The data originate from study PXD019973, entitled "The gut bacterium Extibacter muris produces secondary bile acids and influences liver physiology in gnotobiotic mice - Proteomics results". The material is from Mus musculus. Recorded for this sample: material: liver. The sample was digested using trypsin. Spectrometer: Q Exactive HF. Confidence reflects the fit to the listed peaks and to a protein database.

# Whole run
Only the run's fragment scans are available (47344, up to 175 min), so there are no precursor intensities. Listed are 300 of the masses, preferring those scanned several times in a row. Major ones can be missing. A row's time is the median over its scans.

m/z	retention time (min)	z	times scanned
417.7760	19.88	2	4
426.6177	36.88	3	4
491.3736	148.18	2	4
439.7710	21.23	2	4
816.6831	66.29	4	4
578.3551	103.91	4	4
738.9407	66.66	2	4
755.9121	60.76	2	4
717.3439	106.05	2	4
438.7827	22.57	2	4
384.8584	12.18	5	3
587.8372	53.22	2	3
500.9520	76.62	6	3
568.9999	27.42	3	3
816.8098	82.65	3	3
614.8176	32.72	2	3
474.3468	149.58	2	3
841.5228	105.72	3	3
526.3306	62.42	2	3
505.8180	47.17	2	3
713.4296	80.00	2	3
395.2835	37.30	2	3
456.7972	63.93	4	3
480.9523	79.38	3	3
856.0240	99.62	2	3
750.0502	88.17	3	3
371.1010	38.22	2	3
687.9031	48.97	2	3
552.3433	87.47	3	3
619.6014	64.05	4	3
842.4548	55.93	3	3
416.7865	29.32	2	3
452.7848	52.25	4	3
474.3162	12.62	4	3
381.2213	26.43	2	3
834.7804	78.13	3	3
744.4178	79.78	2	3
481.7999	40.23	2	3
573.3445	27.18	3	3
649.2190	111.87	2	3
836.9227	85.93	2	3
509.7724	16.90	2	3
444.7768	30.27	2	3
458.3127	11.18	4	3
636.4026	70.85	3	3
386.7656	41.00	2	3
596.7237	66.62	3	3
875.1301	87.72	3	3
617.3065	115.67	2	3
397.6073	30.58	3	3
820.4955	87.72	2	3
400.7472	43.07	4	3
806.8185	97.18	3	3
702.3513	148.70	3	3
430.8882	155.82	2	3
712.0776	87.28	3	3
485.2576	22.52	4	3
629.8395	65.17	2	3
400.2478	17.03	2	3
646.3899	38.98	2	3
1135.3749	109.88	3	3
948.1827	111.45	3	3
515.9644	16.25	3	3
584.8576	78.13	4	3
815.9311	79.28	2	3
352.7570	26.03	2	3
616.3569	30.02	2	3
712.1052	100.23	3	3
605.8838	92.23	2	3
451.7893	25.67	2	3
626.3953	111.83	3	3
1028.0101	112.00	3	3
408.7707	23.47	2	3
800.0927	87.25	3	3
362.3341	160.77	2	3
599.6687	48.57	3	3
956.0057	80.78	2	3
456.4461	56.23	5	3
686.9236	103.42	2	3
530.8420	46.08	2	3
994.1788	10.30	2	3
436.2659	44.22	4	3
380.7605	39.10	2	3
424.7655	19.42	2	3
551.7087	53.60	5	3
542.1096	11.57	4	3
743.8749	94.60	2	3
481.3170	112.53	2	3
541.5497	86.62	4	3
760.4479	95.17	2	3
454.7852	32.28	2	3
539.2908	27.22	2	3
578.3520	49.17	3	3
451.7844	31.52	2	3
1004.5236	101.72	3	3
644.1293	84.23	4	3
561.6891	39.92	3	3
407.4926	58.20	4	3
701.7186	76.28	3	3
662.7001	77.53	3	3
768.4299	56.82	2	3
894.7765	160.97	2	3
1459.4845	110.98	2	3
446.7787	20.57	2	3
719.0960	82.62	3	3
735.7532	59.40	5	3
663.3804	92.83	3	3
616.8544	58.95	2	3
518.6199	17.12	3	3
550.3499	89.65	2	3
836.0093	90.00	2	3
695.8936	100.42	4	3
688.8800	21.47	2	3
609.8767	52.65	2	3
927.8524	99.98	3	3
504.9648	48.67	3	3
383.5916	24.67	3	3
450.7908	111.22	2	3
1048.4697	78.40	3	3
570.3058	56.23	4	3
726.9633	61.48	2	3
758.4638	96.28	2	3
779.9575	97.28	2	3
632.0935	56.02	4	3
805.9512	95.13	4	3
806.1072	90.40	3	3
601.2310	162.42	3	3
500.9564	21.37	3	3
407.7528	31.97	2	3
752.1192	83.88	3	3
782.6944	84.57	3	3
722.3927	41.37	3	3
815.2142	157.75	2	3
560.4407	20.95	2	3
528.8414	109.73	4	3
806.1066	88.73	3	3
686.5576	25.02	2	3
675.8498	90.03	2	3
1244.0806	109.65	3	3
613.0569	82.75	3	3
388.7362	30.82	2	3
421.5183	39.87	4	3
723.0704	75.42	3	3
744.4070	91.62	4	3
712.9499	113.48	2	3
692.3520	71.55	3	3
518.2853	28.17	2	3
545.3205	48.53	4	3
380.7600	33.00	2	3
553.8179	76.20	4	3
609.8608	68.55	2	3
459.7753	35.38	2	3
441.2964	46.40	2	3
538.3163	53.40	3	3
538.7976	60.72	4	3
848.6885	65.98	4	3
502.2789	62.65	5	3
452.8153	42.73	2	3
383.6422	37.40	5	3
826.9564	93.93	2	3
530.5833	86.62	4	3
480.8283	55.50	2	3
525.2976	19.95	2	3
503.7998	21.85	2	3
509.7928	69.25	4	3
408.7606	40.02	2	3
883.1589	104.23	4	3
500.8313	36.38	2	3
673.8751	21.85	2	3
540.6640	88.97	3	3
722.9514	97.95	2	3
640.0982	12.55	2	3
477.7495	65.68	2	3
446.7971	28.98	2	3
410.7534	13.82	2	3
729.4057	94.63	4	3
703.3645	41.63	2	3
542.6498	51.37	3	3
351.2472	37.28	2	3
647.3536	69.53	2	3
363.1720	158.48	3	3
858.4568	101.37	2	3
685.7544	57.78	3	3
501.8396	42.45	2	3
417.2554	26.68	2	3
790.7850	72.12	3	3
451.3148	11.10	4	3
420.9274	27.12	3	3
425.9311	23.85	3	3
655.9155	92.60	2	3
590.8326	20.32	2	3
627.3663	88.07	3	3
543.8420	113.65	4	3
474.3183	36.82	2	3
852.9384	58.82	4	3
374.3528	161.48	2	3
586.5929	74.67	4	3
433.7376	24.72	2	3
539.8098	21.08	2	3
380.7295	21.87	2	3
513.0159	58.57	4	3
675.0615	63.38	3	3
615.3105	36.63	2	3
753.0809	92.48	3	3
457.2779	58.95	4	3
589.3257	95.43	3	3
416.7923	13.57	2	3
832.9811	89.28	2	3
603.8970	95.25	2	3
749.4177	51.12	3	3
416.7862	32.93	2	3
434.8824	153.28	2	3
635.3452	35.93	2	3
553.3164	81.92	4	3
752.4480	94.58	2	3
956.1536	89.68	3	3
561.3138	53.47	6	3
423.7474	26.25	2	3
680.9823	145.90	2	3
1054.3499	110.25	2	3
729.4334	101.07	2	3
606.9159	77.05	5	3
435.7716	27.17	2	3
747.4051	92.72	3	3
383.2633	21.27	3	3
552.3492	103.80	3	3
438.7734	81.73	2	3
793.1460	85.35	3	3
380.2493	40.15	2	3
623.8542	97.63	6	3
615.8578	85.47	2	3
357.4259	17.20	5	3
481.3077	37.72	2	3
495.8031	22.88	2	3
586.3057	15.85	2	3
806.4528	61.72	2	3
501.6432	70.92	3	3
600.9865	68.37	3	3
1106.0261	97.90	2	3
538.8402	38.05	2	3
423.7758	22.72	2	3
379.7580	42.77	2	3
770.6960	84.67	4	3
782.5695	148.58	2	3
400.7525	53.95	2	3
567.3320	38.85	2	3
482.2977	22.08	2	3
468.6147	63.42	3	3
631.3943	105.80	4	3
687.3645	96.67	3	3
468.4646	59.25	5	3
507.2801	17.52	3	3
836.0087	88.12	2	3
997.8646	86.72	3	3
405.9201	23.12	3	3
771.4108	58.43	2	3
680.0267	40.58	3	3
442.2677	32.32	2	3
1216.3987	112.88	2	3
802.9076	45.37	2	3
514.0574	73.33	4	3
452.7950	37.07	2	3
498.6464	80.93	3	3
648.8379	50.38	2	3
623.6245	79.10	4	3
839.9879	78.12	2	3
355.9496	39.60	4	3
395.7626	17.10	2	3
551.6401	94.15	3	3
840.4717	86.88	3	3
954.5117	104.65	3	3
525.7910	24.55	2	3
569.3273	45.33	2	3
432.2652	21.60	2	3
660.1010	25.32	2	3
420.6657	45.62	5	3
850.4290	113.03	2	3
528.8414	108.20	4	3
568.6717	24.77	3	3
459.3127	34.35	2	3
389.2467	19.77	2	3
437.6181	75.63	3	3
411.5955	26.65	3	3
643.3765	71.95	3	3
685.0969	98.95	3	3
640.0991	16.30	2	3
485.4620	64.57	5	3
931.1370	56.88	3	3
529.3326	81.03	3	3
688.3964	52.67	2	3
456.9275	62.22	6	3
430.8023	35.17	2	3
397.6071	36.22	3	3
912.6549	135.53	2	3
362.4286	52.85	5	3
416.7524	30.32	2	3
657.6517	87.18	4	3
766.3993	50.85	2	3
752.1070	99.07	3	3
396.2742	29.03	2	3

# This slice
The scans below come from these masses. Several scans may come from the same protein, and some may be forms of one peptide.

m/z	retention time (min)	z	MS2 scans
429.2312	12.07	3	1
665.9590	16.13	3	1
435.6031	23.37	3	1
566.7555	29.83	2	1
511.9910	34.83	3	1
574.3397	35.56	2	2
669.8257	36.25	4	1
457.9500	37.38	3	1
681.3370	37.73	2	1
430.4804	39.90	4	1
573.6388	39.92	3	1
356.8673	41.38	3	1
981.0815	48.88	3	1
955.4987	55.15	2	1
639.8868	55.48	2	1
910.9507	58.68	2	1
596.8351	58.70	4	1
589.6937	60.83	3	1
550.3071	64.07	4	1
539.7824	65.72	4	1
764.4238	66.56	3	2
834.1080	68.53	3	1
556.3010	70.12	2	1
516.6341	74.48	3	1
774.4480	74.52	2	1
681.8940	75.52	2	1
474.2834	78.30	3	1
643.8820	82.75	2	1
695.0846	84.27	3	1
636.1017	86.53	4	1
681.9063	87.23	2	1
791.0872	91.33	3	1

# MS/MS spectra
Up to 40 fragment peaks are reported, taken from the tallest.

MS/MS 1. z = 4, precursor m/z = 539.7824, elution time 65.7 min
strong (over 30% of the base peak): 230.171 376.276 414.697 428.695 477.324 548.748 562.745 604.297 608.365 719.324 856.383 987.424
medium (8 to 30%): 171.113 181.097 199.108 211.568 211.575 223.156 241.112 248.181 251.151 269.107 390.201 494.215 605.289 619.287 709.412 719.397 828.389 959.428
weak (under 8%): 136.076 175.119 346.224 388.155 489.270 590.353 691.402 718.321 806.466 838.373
Peptide call: [TMT6plex]-C[Carbamidomethyl]VDDHMHLIPTMTK[TMT6plex]
Match confidence: 99%
Also possible: nothing close
Source protein: Protein FAM136A (Fam136a, Q9CR98)
Assignments: 171.113: internal PT-28 | 181.097: internal PT-18 | 199.108: internal PT | 223.156: internal HL-28 | 230.171: intact tag | 241.112: internal HM-28 | 251.151: internal HL | 269.107: internal HM | 376.276: y1 | 390.201: b1 | 428.695: b5^2 | 477.324: y2 | 489.270: b2 | 494.215: b6^2 | 562.745: b7^2 | 590.353: y3-18 | 604.297: b3 | 608.365: y3 | 619.287: b8^2 | 691.402: y4-18 | 709.412: y4 | 719.324: b4 | 719.397: y10^2 | 806.466: y5 | 828.389: a5 | 838.373: b5-18 | 856.383: b5 | 959.428: a6 | 987.424: b6

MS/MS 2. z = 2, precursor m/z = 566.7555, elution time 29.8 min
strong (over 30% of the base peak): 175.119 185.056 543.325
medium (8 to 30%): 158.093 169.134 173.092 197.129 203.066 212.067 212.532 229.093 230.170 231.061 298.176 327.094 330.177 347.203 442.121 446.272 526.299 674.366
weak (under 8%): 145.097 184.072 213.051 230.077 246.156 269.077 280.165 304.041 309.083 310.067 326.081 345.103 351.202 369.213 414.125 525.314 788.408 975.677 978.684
Peptide call: DDNNMPVTAR
Match confidence: 99%
Also possible: nothing close
Source protein: Peroxiredoxin-6 (Prdx6, O08709)
Assignments: 145.097: internal TA-28 | 158.093: y1-17 | 169.134: internal PV-28 | 173.092: internal TA | 175.119: y1 | 197.129: internal PV | 203.066: a2 | 213.051: b2-18 | 229.093: internal NN | 230.077: internal DN | 231.061: b2 | 246.156: y2 | 280.165: internal PVT-18 | 298.176: internal PVT | 327.094: b3-18 | 330.177: y3-17 | 345.103: b3 | 347.203: y3 | 369.213: internal PVTA | 442.121: b4-17 | 446.272: y4 | 525.314: y5-18 | 526.299: y5-17 | 543.325: y5 | 674.366: y6 | 788.408: y7

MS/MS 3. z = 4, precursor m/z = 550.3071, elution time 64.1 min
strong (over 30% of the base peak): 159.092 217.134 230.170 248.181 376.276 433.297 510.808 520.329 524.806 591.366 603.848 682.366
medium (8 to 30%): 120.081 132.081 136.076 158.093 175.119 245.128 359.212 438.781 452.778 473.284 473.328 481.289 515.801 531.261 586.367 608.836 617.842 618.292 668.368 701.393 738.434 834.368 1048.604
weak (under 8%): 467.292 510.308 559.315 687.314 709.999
Peptide call: [TMT6plex]-K[TMT6plex]TSEGSWEPFASGK[TMT6plex]
Match confidence: 99%
Also possible: nothing close
Source protein: Transthyretin (Ttr, P07309)
Assignments: 120.081: imm(F) | 159.092: imm(W) | 217.134: internal PF-28 | 230.170: intact tag | 245.128: internal PF | 376.276: y1 | 433.297: y2 | 452.778: b4^2 | 481.289: b5^2 | 515.801: b6-18^2 | 520.329: y3 | 524.806: b6^2 | 591.366: y4 | 608.836: b7-18^2 | 617.842: b7^2 | 682.366: b8^2 | 738.434: y5 | 1048.604: b6

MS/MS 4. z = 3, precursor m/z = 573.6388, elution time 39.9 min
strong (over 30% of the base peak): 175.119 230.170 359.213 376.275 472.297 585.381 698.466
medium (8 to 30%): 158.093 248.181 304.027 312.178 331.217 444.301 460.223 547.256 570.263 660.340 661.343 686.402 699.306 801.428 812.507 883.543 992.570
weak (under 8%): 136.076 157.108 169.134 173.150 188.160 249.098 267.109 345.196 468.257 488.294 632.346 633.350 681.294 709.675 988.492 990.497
Peptide call: [TMT6plex]-EIILNAHEEEHR
Match confidence: 99%
Also possible: nothing close
Source protein: NADPH-dependent 3-keto-steroid reductase Hsd3b5 (Hsd3b5, Q61694)
Assignments: 157.108: y1-18 | 158.093: y1-17 | 175.119: y1 | 230.170: intact tag | 249.098: internal HE-18 | 267.109: internal HE | 312.178: y2 | 331.217: a1 | 359.213: b1 | 444.301: a2 | 472.297: b2 | 570.263: y4 | 585.381: b3 | 681.294: y5-18 | 698.466: b4 | 699.306: y5 | 812.507: b5 | 883.543: b6

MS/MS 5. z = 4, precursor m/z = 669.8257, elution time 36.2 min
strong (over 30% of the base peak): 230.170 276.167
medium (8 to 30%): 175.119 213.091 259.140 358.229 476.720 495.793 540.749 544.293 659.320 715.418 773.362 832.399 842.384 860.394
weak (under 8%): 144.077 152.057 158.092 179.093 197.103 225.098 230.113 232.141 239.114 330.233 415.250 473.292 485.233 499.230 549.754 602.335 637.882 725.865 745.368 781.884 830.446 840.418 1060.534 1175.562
Peptide call: [TMT6plex]-QGEDNSHTQDTEDLEK[TMT6plex]DTR
Match confidence: 99%
Also possible: nothing close
Source protein: Protein LYRIC (Mtdh, Q80WJ7)
Assignments: 158.092: y1-17 | 175.119: y1 | 197.103: internal SH-28 | 225.098: internal SH | 230.113: internal TQ | 230.170: intact tag | 239.114: internal HT | 259.140: y2-17 | 276.167: y2 | 330.233: a1 | 358.229: b1 | 415.250: b2 | 473.292: internal K[TMT6plex]D | 495.793: y6^2 | 499.230: b7^2 | 540.749: b8-18^2 | 544.293: b3 | 549.754: b8^2 | 602.335: internal EK[TMT6plex]D | 659.320: b4 | 715.418: internal DLEK[TMT6plex] | 725.865: y10^2 | 745.368: a5 | 773.362: b5 | 832.399: a6 | 840.418: y12^2 | 842.384: b6-18 | 860.394: b6

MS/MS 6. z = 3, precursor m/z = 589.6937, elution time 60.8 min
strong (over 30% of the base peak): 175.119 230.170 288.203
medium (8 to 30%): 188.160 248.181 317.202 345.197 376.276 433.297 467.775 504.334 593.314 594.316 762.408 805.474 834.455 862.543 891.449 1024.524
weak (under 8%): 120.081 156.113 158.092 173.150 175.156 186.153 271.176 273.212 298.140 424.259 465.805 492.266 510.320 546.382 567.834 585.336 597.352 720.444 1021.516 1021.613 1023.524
Peptide call: [TMT6plex]-MK[TMT6plex]ESLSSIGK[TMT6plex]
Match confidence: 99%
Also possible: nothing close
Source protein: Protein FAM136A (Fam136a, Q9CR98)
Assignments: 230.170: intact tag | 376.276: y1 | 424.259: b3^2 | 433.297: y2 | 467.775: b4^2 | 546.382: y3 | 567.834: b6^2 | 720.444: y5

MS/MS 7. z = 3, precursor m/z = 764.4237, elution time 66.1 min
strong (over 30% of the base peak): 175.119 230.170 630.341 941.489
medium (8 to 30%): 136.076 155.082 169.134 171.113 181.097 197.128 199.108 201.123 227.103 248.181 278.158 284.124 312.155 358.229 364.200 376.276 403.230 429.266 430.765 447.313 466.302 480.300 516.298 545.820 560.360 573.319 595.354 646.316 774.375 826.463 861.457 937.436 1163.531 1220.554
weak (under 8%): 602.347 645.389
Peptide call: K[TMT6plex]GESVMVVPTLSEEEAK[TMT6plex]
Match confidence: 40%
Also possible: [TMT6plex]-KGESVMVVPTLSEEEAK[TMT6plex] [10%]
The doubt is over which residue is modified.
Source protein: Peroxiredoxin-6 (Prdx6, O08709), if the peptide is right
Assignments under the best match: 230.170: intact tag | 376.276: y1 | 447.313: y2 | 861.457: b6

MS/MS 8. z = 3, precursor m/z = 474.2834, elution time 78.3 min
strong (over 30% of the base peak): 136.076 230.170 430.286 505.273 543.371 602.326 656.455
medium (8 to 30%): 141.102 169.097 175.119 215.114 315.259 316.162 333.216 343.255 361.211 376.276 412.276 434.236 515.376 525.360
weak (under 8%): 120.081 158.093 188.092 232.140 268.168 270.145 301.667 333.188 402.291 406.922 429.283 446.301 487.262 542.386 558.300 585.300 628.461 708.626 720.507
Peptide call: [TMT6plex]-LSILYPATTGR
Match confidence: 99%
Also possible: nothing close
Source protein: Peroxiredoxin-6 (Prdx6, O08709)
Assignments: 136.076: imm(Y) | 141.102: internal PA-28 | 158.093: y1-17 | 169.097: internal PA | 175.119: y1 | 215.114: y2-17 | 230.170: intact tag | 232.140: y2 | 270.145: internal PAT | 301.667: y6^2 | 315.259: a1 | 316.162: y3-17 | 333.188: y3 | 343.255: b1 | 402.291: a2 | 412.276: b2-18 | 430.286: b2 | 434.236: y4 | 487.262: y5-18 | 505.273: y5 | 515.376: a3 | 525.360: b3-18 | 543.371: b3 | 585.300: y6-17 | 602.326: y6 | 628.461: a4 | 656.455: b4

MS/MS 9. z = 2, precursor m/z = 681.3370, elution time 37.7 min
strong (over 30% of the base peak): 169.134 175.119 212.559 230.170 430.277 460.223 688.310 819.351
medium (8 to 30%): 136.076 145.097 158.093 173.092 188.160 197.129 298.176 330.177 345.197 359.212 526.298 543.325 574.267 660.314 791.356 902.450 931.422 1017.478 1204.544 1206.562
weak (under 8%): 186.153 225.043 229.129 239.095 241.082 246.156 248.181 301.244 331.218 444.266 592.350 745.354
Compared with scan 2, the neutral mass is about 229.16 Da heavier. Shared peaks include that scan's y1, y2 and y5. Moved by the same mass: that scan's b2 to 460.223, b3 to 574.267.
Peptide call: [TMT6plex]-DDNNMPVTAR
Match confidence: 99%
Also possible: nothing close
Source protein: Peroxiredoxin-6 (Prdx6, O08709)
Assignments: 145.097: internal TA-28 | 158.093: y1-17 | 169.134: internal PV-28 | 173.092: internal TA | 175.119: y1 | 197.129: internal PV | 229.129: y2-17 | 230.170: intact tag | 246.156: y2 | 298.176: internal PVT | 330.177: y3-17 | 345.197: b1 | 460.223: b2 | 526.298: y5-17 | 543.325: y5 | 574.267: b3 | 660.314: a4 | 688.310: b4 | 791.356: a5 | 819.351: b5 | 902.450: y8 | 1017.478: y9

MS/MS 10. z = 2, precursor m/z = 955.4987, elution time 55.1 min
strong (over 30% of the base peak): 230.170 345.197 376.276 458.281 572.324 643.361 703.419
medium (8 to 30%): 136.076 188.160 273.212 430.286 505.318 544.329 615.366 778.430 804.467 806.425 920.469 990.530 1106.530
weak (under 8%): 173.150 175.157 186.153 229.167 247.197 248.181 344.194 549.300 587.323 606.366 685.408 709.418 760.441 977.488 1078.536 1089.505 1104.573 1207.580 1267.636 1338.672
Peptide call: [TMT6plex]-DINAYNGETPTEK[TMT6plex]
Match confidence: 99%
Also possible: nothing close
Source protein: Peroxiredoxin-6 (Prdx6, O08709)
Assignments: 136.076: imm(Y) | 230.170: intact tag | 345.197: b1 | 376.276: y1 | 430.286: a2 | 458.281: b2 | 505.318: y2 | 544.329: a3 | 572.324: b3 | 606.366: y3 | 615.366: a4 | 643.361: b4 | 685.408: y4-18 | 703.419: y4 | 778.430: a5 | 804.467: y5 | 806.425: b5 | 920.469: b6 | 977.488: b7 | 990.530: y7 | 1078.536: a8 | 1089.505: b8-17 | 1104.573: y8 | 1106.530: b8 | 1207.580: b9 | 1267.636: y9 | 1338.672: y10

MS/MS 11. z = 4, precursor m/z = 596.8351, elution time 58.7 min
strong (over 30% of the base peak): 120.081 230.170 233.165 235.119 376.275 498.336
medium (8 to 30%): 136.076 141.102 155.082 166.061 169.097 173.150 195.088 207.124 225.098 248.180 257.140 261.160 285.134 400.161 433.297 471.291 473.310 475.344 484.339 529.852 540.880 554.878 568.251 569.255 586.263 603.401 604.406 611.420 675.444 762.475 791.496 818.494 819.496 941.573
Peptide call: [TMT6plex]-GVSDTFDPYLDITLEIK[TMT6plex]
Match confidence: 20%
Also possible: [TMT6plex]-QEVM[Oxidation]SLHRQLQNAIDK[TMT6plex] [5%]
Different peptides fit this precursor.
Source protein: Ubiquitin carboxyl-terminal hydrolase 42 (Usp42, B2RQC2), if the peptide is right
Assignments under the best match: 120.081: imm(F) | 136.076: imm(Y) | 230.170: intact tag | 376.275: y1 | 473.310: y6^2

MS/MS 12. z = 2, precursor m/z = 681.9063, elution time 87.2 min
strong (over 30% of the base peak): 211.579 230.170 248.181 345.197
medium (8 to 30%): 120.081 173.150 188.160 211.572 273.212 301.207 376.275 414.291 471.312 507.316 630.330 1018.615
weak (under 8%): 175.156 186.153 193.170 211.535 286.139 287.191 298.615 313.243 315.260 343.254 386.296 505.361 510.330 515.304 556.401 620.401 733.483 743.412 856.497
Peptide call: [TMT6plex]-N[Deamidated]GIDLLMK[TMT6plex]
Match confidence: 99%
Also possible: nothing close
Source protein: Actin-related protein 2/3 complex subunit 5-like protein (Arpc5l, Q9D898)
Assignments: 230.170: intact tag | 286.139: internal GID | 345.197: b1 | 376.275: y1 | 507.316: y2 | 515.304: b3 | 620.401: y3 | 630.330: b4 | 733.483: y4 | 743.412: b5 | 856.497: b6 | 1018.615: y7

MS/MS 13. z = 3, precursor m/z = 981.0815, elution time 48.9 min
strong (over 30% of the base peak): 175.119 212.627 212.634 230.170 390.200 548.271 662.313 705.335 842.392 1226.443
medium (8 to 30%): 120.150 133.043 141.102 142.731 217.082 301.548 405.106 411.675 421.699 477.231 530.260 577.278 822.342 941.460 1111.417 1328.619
Peptide call: [TMT6plex]-C[Carbamidomethyl]SANC[Carbamidomethyl]C[Carbamidomethyl]EDTQASMQQVHQC[Carbamidomethyl]IER
Match confidence: 99%
Also possible: nothing close
Source protein: Protein FAM136A (Fam136a, Q9CR98)
Assignments: 133.043: imm(C(cam)) | 175.119: y1 | 217.082: internal DT | 230.170: intact tag | 390.200: b1 | 405.106: internal C[Carbamidomethyl]ED | 421.699: y6^2 | 477.231: b2 | 530.260: b3-18 | 548.271: b3 | 577.278: y4 | 662.313: b4 | 705.335: y5 | 822.342: b5 | 842.392: y6 | 941.460: y7 | 1111.417: b7 | 1226.443: b8 | 1328.619: y10

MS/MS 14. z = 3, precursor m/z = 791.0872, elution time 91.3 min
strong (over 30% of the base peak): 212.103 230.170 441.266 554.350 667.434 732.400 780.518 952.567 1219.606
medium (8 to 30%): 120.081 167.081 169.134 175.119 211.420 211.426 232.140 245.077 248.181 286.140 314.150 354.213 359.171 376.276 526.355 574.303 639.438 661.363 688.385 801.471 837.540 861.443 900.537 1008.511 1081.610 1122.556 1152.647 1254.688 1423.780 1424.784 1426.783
Peptide call: [TMT6plex]-PGGLLLGDEAPNFEANTTIGR
Match confidence: 99%
Also possible: nothing close
Source protein: Peroxiredoxin-6 (Prdx6, O08709)
Assignments: 120.081: imm(F) | 175.119: y1 | 212.103: internal PN | 230.170: intact tag | 232.140: y2 | 245.077: internal DE | 286.140: internal LGD | 359.171: internal PNF | 441.266: b3 | 526.355: a4 | 554.350: b4 | 639.438: a5 | 661.363: y6 | 667.434: b5 | 732.400: y7 | 780.518: b6 | 837.540: b7 | 861.443: y8 | 952.567: b8 | 1008.511: y9 | 1081.610: b9 | 1122.556: y10 | 1152.647: b10 | 1219.606: y11
Likely interfering peptide: [TMT6plex]-PPYTIVYFPVR, charge 2, m/z 790.96; its peaks: 688.385: b4 | 801.471: b5 | 900.537: b6 | 1254.688: y10

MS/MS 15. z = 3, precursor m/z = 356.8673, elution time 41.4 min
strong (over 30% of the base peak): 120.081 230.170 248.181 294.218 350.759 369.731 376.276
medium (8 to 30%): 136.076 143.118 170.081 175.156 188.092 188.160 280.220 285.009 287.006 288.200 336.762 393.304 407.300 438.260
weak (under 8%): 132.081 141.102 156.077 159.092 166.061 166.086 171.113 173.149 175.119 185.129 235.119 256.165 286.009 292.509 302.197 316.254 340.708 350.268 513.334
Peptide call: no peptide assigned

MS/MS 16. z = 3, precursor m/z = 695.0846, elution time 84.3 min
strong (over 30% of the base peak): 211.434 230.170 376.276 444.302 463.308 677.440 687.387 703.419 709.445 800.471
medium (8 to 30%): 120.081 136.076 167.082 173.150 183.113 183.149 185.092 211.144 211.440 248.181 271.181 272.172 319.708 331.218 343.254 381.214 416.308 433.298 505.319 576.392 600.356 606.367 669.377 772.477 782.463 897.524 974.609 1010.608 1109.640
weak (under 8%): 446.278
Peptide call: [TMT6plex]-TLPPAISAEPSITLSK[TMT6plex]
Match confidence: 99%
Also possible: nothing close
Source protein: Protein LYRIC (Mtdh, Q80WJ7)
Assignments: 230.170: intact tag | 331.218: b1 | 376.276: y1 | 416.308: a2 | 444.302: b2 | 446.278: y2-17 | 463.308: y2 | 576.392: y3 | 677.440: y4 | 709.445: b5 | 974.609: y7 | 1109.640: b9
Likely interfering peptide: [TMT6plex]-LQESLPILQQPTEK[TMT6plex], charge 3, m/z 694.74; its peaks: 505.319: y2 | 600.356: b3 | 606.367: y3 | 687.387: b4 | 703.419: y4 | 800.471: b5 | 897.524: b6 | 1010.608: b7

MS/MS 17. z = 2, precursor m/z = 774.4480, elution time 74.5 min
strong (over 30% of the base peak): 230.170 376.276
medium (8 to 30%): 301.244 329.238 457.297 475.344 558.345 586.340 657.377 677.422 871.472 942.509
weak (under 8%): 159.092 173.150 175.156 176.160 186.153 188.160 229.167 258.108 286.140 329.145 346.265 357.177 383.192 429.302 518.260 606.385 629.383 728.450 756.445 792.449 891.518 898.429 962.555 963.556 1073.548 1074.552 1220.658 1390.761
Peptide call: [TMT6plex]-VQEAVDAMVK[TMT6plex]
Match confidence: 99%
Also possible: nothing close
Source protein: Protein FAM136A (Fam136a, Q9CR98)
Assignments: 230.170: intact tag | 258.108: internal QE | 286.140: internal AVD | 301.244: a1 | 329.145: internal QEA | 329.238: b1 | 357.177: internal AVDA | 376.276: y1 | 429.302: a2 | 457.297: b2 | 475.344: y2 | 558.345: a3 | 586.340: b3 | 606.385: y3 | 629.383: a4 | 657.377: b4 | 677.422: y4 | 728.450: a5 | 756.445: b5 | 792.449: y5 | 871.472: b6 | 891.518: y6 | 942.509: b7 | 962.555: y7 | 963.556: y7+i | 1073.548: b8

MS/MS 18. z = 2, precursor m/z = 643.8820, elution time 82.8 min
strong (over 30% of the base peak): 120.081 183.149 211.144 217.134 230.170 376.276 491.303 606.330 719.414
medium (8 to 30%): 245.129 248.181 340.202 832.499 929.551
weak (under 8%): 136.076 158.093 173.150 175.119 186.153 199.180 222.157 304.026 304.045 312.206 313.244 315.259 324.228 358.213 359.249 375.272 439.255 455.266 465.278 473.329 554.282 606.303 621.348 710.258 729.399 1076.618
Peptide call: LPFPIIDDK[TMT6plex]
Match confidence: 99%
Also possible: nothing close
Source protein: Peroxiredoxin-6 (Prdx6, O08709)
Assignments: 120.081: imm(F) | 183.149: a2 | 211.144: b2 | 217.134: internal PF-28 | 230.170: intact tag | 245.129: internal PF | 324.228: internal PII | 340.202: b3-18 | 358.213: b3 | 359.249: y1-17 | 376.276: y1 | 439.255: internal PIID | 455.266: b4 | 465.278: y6^2 | 491.303: y2 | 554.282: internal PIIDD | 606.330: y3 | 719.414: y4 | 832.499: y5 | 929.551: y6 | 1076.618: y7

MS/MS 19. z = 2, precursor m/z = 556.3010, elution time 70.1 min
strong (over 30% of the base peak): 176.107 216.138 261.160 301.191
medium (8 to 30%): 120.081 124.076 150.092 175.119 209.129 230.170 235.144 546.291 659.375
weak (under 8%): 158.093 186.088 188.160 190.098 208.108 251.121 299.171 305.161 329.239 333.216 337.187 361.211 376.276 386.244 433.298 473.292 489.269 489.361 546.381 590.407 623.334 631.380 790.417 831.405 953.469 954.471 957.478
Peptide call: [TMT6plex]-MQGLMFR
Match confidence: 90%
Also possible: nothing close
Source protein: Protein FAM136A (Fam136a, Q9CR98)
Assignments: 120.081: imm(F) | 158.093: y1-17 | 175.119: y1 | 230.170: intact tag | 305.161: y2-17 | 333.216: a1 | 361.211: b1 | 489.269: b2 | 546.291: b3 | 623.334: y5 | 631.380: a4 | 659.375: b4 | 790.417: b5

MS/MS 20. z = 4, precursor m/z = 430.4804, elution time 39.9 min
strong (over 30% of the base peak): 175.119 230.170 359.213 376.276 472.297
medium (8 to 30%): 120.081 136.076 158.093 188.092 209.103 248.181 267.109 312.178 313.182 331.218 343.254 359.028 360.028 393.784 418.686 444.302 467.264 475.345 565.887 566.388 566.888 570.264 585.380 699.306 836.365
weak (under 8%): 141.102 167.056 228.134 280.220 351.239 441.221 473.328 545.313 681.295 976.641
The same neutral mass as scan 4, at another charge and at about the same time. Shared peaks include scan 4's b1, b2, b3, y1, y2, y4 and y5.
Peptide call: [TMT6plex]-EIILNAHEEEHR
Match confidence: 99%
Also possible: nothing close
Source protein: NADPH-dependent 3-keto-steroid reductase Hsd3b5 (Hsd3b5, Q61694)
Assignments: 158.093: y1-17 | 175.119: y1 | 209.103: internal AH | 228.134: internal LN | 230.170: intact tag | 267.109: internal HE | 312.178: y2 | 331.218: a1 | 359.213: b1 | 418.686: y6^2 | 441.221: y3 | 444.302: a2 | 472.297: b2 | 570.264: y4 | 585.380: b3 | 681.295: y5-18 | 699.306: y5 | 836.365: y6

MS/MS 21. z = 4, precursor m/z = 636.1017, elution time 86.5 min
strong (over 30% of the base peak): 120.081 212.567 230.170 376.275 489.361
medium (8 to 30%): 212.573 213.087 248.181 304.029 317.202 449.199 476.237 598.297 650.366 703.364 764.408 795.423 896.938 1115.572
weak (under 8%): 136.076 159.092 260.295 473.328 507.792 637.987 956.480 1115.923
Peptide call: [TMT6plex]-SIYGEK[TMT6plex]FEDENFILK[TMT6plex], carrying a sodium ion in place of a proton (+21.982 Da) at an undetermined site
Match confidence: 90%
Also possible: nothing close
Source protein: Peptidyl-prolyl cis-trans isomerase A (Ppia, P17742)
Assignments: 120.081: imm(F) | 136.076: imm(Y) | 230.170: intact tag | 317.202: b1 | 376.275: y1 | 489.361: y2 | 507.792: y6^2 | 650.366: b4 | 703.364: y9^2 | 764.408: b9^2 | 896.938: b11^2

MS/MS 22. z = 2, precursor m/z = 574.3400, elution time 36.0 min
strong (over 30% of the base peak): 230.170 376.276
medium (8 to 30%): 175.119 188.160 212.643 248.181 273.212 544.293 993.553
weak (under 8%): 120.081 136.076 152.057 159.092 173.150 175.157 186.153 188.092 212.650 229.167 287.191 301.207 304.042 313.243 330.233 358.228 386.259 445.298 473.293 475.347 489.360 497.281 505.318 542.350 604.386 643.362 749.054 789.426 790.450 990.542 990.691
Peptide call: [TMT6plex]-AGADVEK[TMT6plex]
Match confidence: 98%
Also possible: nothing close
Source protein: Urocanate hydratase (Uroc1, Q8VC12)
Assignments: 230.170: intact tag | 273.212: a1 | 301.207: b1 | 330.233: a2 | 358.228: b2 | 376.276: y1 | 505.318: y2 | 544.293: b4 | 604.386: y3 | 643.362: b5 | 790.450: y5

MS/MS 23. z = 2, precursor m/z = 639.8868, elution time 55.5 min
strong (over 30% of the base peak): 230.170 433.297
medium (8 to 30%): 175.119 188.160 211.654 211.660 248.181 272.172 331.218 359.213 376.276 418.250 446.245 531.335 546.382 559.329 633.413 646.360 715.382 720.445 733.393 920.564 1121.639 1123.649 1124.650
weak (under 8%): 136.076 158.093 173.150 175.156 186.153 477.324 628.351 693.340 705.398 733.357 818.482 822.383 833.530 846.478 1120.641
Compared with scan 6, the neutral mass is about 488.30 Da lighter. Shared peaks include scan 6's y1, y2, y3 and y5.
Peptide call: [TMT6plex]-ESLSSIGK[TMT6plex]
Match confidence: 99%
Also possible: nothing close
Source protein: Protein FAM136A (Fam136a, Q9CR98)
Assignments: 230.170: intact tag | 331.218: a1 | 359.213: b1 | 376.276: y1 | 418.250: a2 | 433.297: y2 | 446.245: b2 | 531.335: a3 | 546.382: y3 | 559.329: b3 | 628.351: b4-18 | 633.413: y4 | 646.360: b4 | 705.398: a5 | 715.382: b5-18 | 720.445: y5 | 733.393: b5 | 818.482: a6 | 833.530: y6 | 846.478: b6 | 920.564: y7

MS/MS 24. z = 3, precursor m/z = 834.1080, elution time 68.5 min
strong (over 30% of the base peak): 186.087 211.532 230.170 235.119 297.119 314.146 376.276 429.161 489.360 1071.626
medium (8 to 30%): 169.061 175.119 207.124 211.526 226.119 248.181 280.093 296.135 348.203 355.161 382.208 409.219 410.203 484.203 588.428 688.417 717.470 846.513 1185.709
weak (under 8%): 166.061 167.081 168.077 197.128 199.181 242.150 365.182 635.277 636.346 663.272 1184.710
Peptide call: QGQIINPSEDPHLPQEEVLK[TMT6plex]
Match confidence: 90%
Also possible: nothing close
Source protein: 2-oxoisovalerate dehydrogenase subunit alpha, mitochondrial (Bckdha, P50136)
Assignments: 168.077: b2-18 | 169.061: b2-17 | 186.087: b2 | 207.124: internal PH-28 | 226.119: internal PQ | 230.170: intact tag | 235.119: internal PH | 242.150: internal QI | 296.135: b3-18 | 297.119: b3-17 | 314.146: b3 | 348.203: internal PHL | 355.161: internal PQE | 376.276: y1 | 409.219: b4-18 | 410.203: b4-17 | 429.161: internal PSED | 484.203: internal PQEE | 489.360: y2 | 588.428: y3 | 636.346: b6-18 | 663.272: internal PSEDPH | 717.470: y4 | 846.513: y5 | 1071.626: y7 | 1184.710: y8

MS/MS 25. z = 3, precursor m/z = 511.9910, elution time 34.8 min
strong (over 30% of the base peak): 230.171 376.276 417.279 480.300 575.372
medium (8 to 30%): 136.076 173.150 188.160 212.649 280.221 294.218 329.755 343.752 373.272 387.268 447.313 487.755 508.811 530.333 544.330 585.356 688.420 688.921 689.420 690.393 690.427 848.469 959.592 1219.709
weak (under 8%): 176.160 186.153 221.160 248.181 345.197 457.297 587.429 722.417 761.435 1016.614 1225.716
Peptide call: [TMT6plex]-K[TMT6plex]VSADGAAK[TMT6plex]
Match confidence: 99%
Also possible: nothing close
Source protein: Non-histone chromosomal protein HMG-14 (Hmgn1, P18608)
Assignments: 230.171: intact tag | 294.218: b1^2 | 343.752: b2^2 | 376.276: y1 | 387.268: b3^2 | 447.313: y2 | 480.300: b5^2 | 508.811: b6^2 | 544.330: b7^2 | 575.372: y4 | 587.429: b1 | 690.393: y5 | 761.435: y6 | 848.469: y7 | 959.592: b5 | 1016.614: b6

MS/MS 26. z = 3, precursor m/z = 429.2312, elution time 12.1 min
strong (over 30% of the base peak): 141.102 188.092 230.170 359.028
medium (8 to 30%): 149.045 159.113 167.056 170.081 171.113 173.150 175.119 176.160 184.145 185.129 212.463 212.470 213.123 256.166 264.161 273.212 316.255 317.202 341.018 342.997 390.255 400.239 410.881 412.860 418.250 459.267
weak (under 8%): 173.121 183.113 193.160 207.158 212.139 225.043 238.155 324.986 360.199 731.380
Peptide call: [TMT6plex]-STHSGQVQGR
Match confidence: 90%
Also possible: nothing close
Source protein: Carboxylic ester hydrolase (Ces2g, E9PV38)
Assignments: 175.119: y1 | 230.170: intact tag | 317.202: b1 | 360.199: y3 | 390.255: a2 | 400.239: b2-18 | 418.250: b2 | 459.267: y4 | 731.380: y7

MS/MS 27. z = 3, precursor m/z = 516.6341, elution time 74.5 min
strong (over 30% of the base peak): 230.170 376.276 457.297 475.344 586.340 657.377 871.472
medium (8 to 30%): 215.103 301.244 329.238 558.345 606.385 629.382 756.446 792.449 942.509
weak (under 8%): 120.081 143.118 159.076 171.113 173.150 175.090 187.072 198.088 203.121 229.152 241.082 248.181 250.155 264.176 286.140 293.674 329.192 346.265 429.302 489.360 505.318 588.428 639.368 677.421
Same neutral mass as scan 17, in a different charge state and at about the same time. Shared peaks include that scan's b5, b6, b7, y1, y2, y3, y4 and y5.
Peptide call: [TMT6plex]-VQEAVDAMVK[TMT6plex]
Match confidence: 99%
Also possible: nothing close
Source protein: Protein FAM136A (Fam136a, Q9CR98)
Assignments: 143.118: internal AV-28 | 159.076: internal DA-28 | 171.113: internal AV | 187.072: internal DA | 215.103: internal VD | 230.170: intact tag | 286.140: internal AVD | 301.244: a1 | 329.238: b1 | 376.276: y1 | 429.302: a2 | 457.297: b2 | 475.344: y2 | 558.345: a3 | 586.340: b3 | 606.385: y3 | 629.382: a4 | 639.368: b4-18 | 657.377: b4 | 677.421: y4 | 756.446: b5 | 792.449: y5 | 871.472: b6 | 942.509: b7

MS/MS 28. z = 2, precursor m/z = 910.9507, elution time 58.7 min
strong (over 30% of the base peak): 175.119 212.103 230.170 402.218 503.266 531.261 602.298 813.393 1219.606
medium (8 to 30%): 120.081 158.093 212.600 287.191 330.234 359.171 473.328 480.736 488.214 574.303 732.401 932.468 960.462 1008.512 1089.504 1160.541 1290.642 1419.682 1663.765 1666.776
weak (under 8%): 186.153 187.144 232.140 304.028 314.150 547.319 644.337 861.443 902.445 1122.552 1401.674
Against scan 14, the neutral mass is about 550.35 Da lighter. The peaks in common include scan 14's y1, y2, y7, y8, y9, y10 and y11. Shifted by that mass: that scan's b7 to 287.191 (b1 here), b8 to 402.218 (b2 here), b9 to 531.261 (b3 here), b10 to 602.298 (b4 here).
Peptide call: [TMT6plex]-GDEAPNFEANTTIGR
Match confidence: 99%
Also possible: nothing close
Source protein: Peroxiredoxin-6 (Prdx6, O08709)
Assignments: 120.081: imm(F) | 158.093: y1-17 | 175.119: y1 | 212.103: internal PN | 230.170: intact tag | 232.140: y2 | 287.191: b1 | 359.171: internal PNF | 402.218: b2 | 488.214: internal PNFE | 503.266: a3 | 531.261: b3 | 547.319: y5 | 574.303: a4 | 602.298: b4 | 644.337: y6-17 | 732.401: y7 | 813.393: b6 | 861.443: y8 | 902.445: precursor-17^2 | 932.468: a7 | 960.462: b7 | 1008.512: y9 | 1089.504: b8 | 1122.552: y10 | 1160.541: b9 | 1219.606: y11 | 1290.642: y12 | 1401.674: y13-18 | 1419.682: y13

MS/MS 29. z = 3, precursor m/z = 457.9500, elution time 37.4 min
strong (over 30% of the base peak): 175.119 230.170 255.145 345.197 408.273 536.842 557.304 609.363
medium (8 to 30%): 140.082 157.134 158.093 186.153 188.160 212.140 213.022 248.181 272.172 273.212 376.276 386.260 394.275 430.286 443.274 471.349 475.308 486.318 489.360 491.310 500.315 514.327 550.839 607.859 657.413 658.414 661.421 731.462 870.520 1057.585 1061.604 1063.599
Peptide call: [TMT6plex]-DLK[TMT6plex]PSTPR
Match confidence: 99%
Also possible: nothing close
Source protein: Nucleophosmin (Npm1, Q61937)
Assignments: 158.093: y1-17 | 175.119: y1 | 230.170: intact tag | 255.145: y2-17 | 272.172: y2 | 345.197: b1 | 408.273: b3^2 | 430.286: a2 | 471.349: internal LK[TMT6plex] | 491.310: b5-18^2 | 500.315: b5^2 | 514.327: y7^2 | 550.839: b6^2 | 557.304: y5

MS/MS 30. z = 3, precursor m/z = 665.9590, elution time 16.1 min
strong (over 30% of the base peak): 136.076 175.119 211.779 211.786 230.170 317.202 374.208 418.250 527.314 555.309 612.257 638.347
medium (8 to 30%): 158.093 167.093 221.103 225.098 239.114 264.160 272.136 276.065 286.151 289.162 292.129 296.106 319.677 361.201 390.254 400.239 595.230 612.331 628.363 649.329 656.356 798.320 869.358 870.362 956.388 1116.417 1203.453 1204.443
Peptide call: [TMT6plex]-STHTHSC[Carbamidomethyl]SAADC[Carbamidomethyl]YNR
Match confidence: 99%
Also possible: nothing close
Source protein: Shiftless antiviral inhibitor of ribosomal frameshifting protein homolog (Shfl, Q8CAK3)
Assignments: 136.076: imm(Y) | 158.093: y1-17 | 175.119: y1 | 221.103: internal TH-18 | 225.098: internal HS | 230.170: intact tag | 239.114: internal TH | 272.136: y2-17 | 276.065: internal DC[Carbamidomethyl] | 289.162: y2 | 317.202: b1 | 319.677: b4-18^2 | 390.254: a2 | 400.239: b2-18 | 418.250: b2 | 527.314: a3 | 555.309: b3 | 595.230: y4-17 | 612.257: y4 | 628.363: a4 | 638.347: b4-18 | 656.356: b4 | 798.320: y6 | 869.358: y7 | 956.388: y8 | 1116.417: y9 | 1203.453: y10

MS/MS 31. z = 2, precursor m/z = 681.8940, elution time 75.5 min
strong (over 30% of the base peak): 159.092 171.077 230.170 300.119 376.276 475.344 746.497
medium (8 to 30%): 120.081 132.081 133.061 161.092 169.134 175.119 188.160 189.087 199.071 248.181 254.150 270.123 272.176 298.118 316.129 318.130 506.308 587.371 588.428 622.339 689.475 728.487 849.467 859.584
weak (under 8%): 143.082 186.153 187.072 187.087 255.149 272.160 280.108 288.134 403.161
Peptide call: TSEWIGTLVK[TMT6plex]
Match confidence: 99%
Also possible: nothing close
Source protein: NADPH-dependent 3-keto-steroid reductase Hsd3b5 (Hsd3b5, Q61694)
Assignments: 159.092: imm(W) | 161.092: a2 | 171.077: b2-18 | 189.087: b2 | 230.170: intact tag | 254.150: internal IGT-18 | 272.160: internal IGT | 288.134: internal EW-28 | 298.118: internal EW-18 | 300.119: b3-18 | 316.129: internal EW | 318.130: b3 | 376.276: y1 | 403.161: internal SEW | 475.344: y2 | 588.428: y3 | 689.475: y4 | 728.487: y5-18 | 746.497: y5 | 859.584: y6

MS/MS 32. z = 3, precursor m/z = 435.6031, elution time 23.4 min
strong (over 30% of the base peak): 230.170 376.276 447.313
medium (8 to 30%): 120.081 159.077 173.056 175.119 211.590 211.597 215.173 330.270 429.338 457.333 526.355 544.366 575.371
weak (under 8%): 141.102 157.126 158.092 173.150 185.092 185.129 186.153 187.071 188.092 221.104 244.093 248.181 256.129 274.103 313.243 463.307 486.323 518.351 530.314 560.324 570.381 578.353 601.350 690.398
Against scan 25, the neutral mass is about 229.16 Da lighter. Shared peaks include that scan's y1, y2, y4 and y5.
Peptide call: K[TMT6plex]VSADGAAK[TMT6plex]
Match confidence: 90%
Also possible: [TMT6plex]-KVSADGAAK[TMT6plex] [5%]
The doubt is over which residue is modified.
Source protein: Non-histone chromosomal protein HMG-14 (Hmgn1, P18608)
Assignments under the best match: 159.077: internal SA | 173.056: internal DG | 187.071: internal AD | 230.170: intact tag | 244.093: internal ADG | 274.103: internal SAD | 330.270: a1 | 376.276: y1 | 429.338: a2 | 447.313: y2 | 457.333: b2 | 518.351: y3 | 526.355: b3-18 | 544.366: b3 | 575.371: y4 | 690.398: y5

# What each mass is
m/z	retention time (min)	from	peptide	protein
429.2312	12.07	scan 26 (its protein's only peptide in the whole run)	[TMT6plex]-STHSGQVQGR	Ces2g (rests on one peptide)
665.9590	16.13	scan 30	[TMT6plex]-STHTHSC[Carbamidomethyl]SAADC[Carbamidomethyl]YNR	Shfl
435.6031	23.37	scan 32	K[TMT6plex]VSADGAAK[TMT6plex] (site uncertain)	Hmgn1
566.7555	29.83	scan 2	DDNNMPVTAR	Prdx6
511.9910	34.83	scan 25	[TMT6plex]-K[TMT6plex]VSADGAAK[TMT6plex]	Hmgn1
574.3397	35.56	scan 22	[TMT6plex]-AGADVEK[TMT6plex]	Uroc1
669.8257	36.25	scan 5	[TMT6plex]-QGEDNSHTQDTEDLEK[TMT6plex]DTR	Mtdh
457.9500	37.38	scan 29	[TMT6plex]-DLK[TMT6plex]PSTPR	Npm1
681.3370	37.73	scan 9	[TMT6plex]-DDNNMPVTAR	Prdx6
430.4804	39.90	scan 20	[TMT6plex]-EIILNAHEEEHR	Hsd3b5
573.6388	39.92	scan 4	[TMT6plex]-EIILNAHEEEHR	Hsd3b5
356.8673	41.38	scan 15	unknown	-
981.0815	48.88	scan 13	[TMT6plex]-C[Carbamidomethyl]SANC[Carbamidomethyl]C[Carbamidomethyl]EDTQASMQQVHQC[Carbamidomethyl]IER	Fam136a
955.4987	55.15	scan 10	[TMT6plex]-DINAYNGETPTEK[TMT6plex]	Prdx6
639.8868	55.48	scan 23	[TMT6plex]-ESLSSIGK[TMT6plex]	Fam136a
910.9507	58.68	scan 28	[TMT6plex]-GDEAPNFEANTTIGR	Prdx6
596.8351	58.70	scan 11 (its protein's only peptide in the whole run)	[TMT6plex]-GVSDTFDPYLDITLEIK[TMT6plex] (only a guess)	Usp42, if the peptide is right (rests on one peptide)
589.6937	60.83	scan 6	[TMT6plex]-MK[TMT6plex]ESLSSIGK[TMT6plex]	Fam136a
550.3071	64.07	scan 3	[TMT6plex]-K[TMT6plex]TSEGSWEPFASGK[TMT6plex]	Ttr
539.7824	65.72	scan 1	[TMT6plex]-C[Carbamidomethyl]VDDHMHLIPTMTK[TMT6plex]	Fam136a
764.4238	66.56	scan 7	K[TMT6plex]GESVMVVPTLSEEEAK[TMT6plex] (only a guess)	Prdx6, if the peptide is right
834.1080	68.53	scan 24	QGQIINPSEDPHLPQEEVLK[TMT6plex]	Bckdha
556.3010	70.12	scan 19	[TMT6plex]-MQGLMFR	Fam136a
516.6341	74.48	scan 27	[TMT6plex]-VQEAVDAMVK[TMT6plex]	Fam136a
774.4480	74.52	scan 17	[TMT6plex]-VQEAVDAMVK[TMT6plex]	Fam136a
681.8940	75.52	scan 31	TSEWIGTLVK[TMT6plex]	Hsd3b5
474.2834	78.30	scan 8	[TMT6plex]-LSILYPATTGR	Prdx6
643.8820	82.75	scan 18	LPFPIIDDK[TMT6plex]	Prdx6
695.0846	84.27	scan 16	[TMT6plex]-TLPPAISAEPSITLSK[TMT6plex]	Mtdh
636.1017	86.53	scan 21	[TMT6plex]-SIYGEK[TMT6plex]FEDENFILK[TMT6plex] with a sodium ion in place of a proton (+21.982 Da); the site is not settled	Ppia
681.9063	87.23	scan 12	[TMT6plex]-N[Deamidated]GIDLLMK[TMT6plex]	Arpc5l
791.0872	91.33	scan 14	[TMT6plex]-PGGLLLGDEAPNFEANTTIGR	Prdx6

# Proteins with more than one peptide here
- Scans 1, 6, 13, 17, 19, 23 and 27: 6 peptides of Protein FAM136A (Fam136a, Q9CR98). These scans cover residues 9-18, 28-56, 114-127 and 129-138 of its 138 residues.
- Scans 2, 8, 9, 10, 14, 18 and 28: 6 peptides of Peroxiredoxin-6 (Prdx6, O08709). These scans cover residues 2-22, 85-106, 123-132 and 145-155 of its 224 residues. Scan 7 may belong here too.
- Scans 4, 20 and 31: 2 peptides of NADPH-dependent 3-keto-steroid reductase Hsd3b5 (Hsd3b5, Q61694). These scans cover residues 136-147 and 353-362 of its 373 residues.
- Scans 5 and 16: 2 peptides of Protein LYRIC (Mtdh, Q80WJ7). These scans cover residues 449-467 and 508-523 of its 579 residues.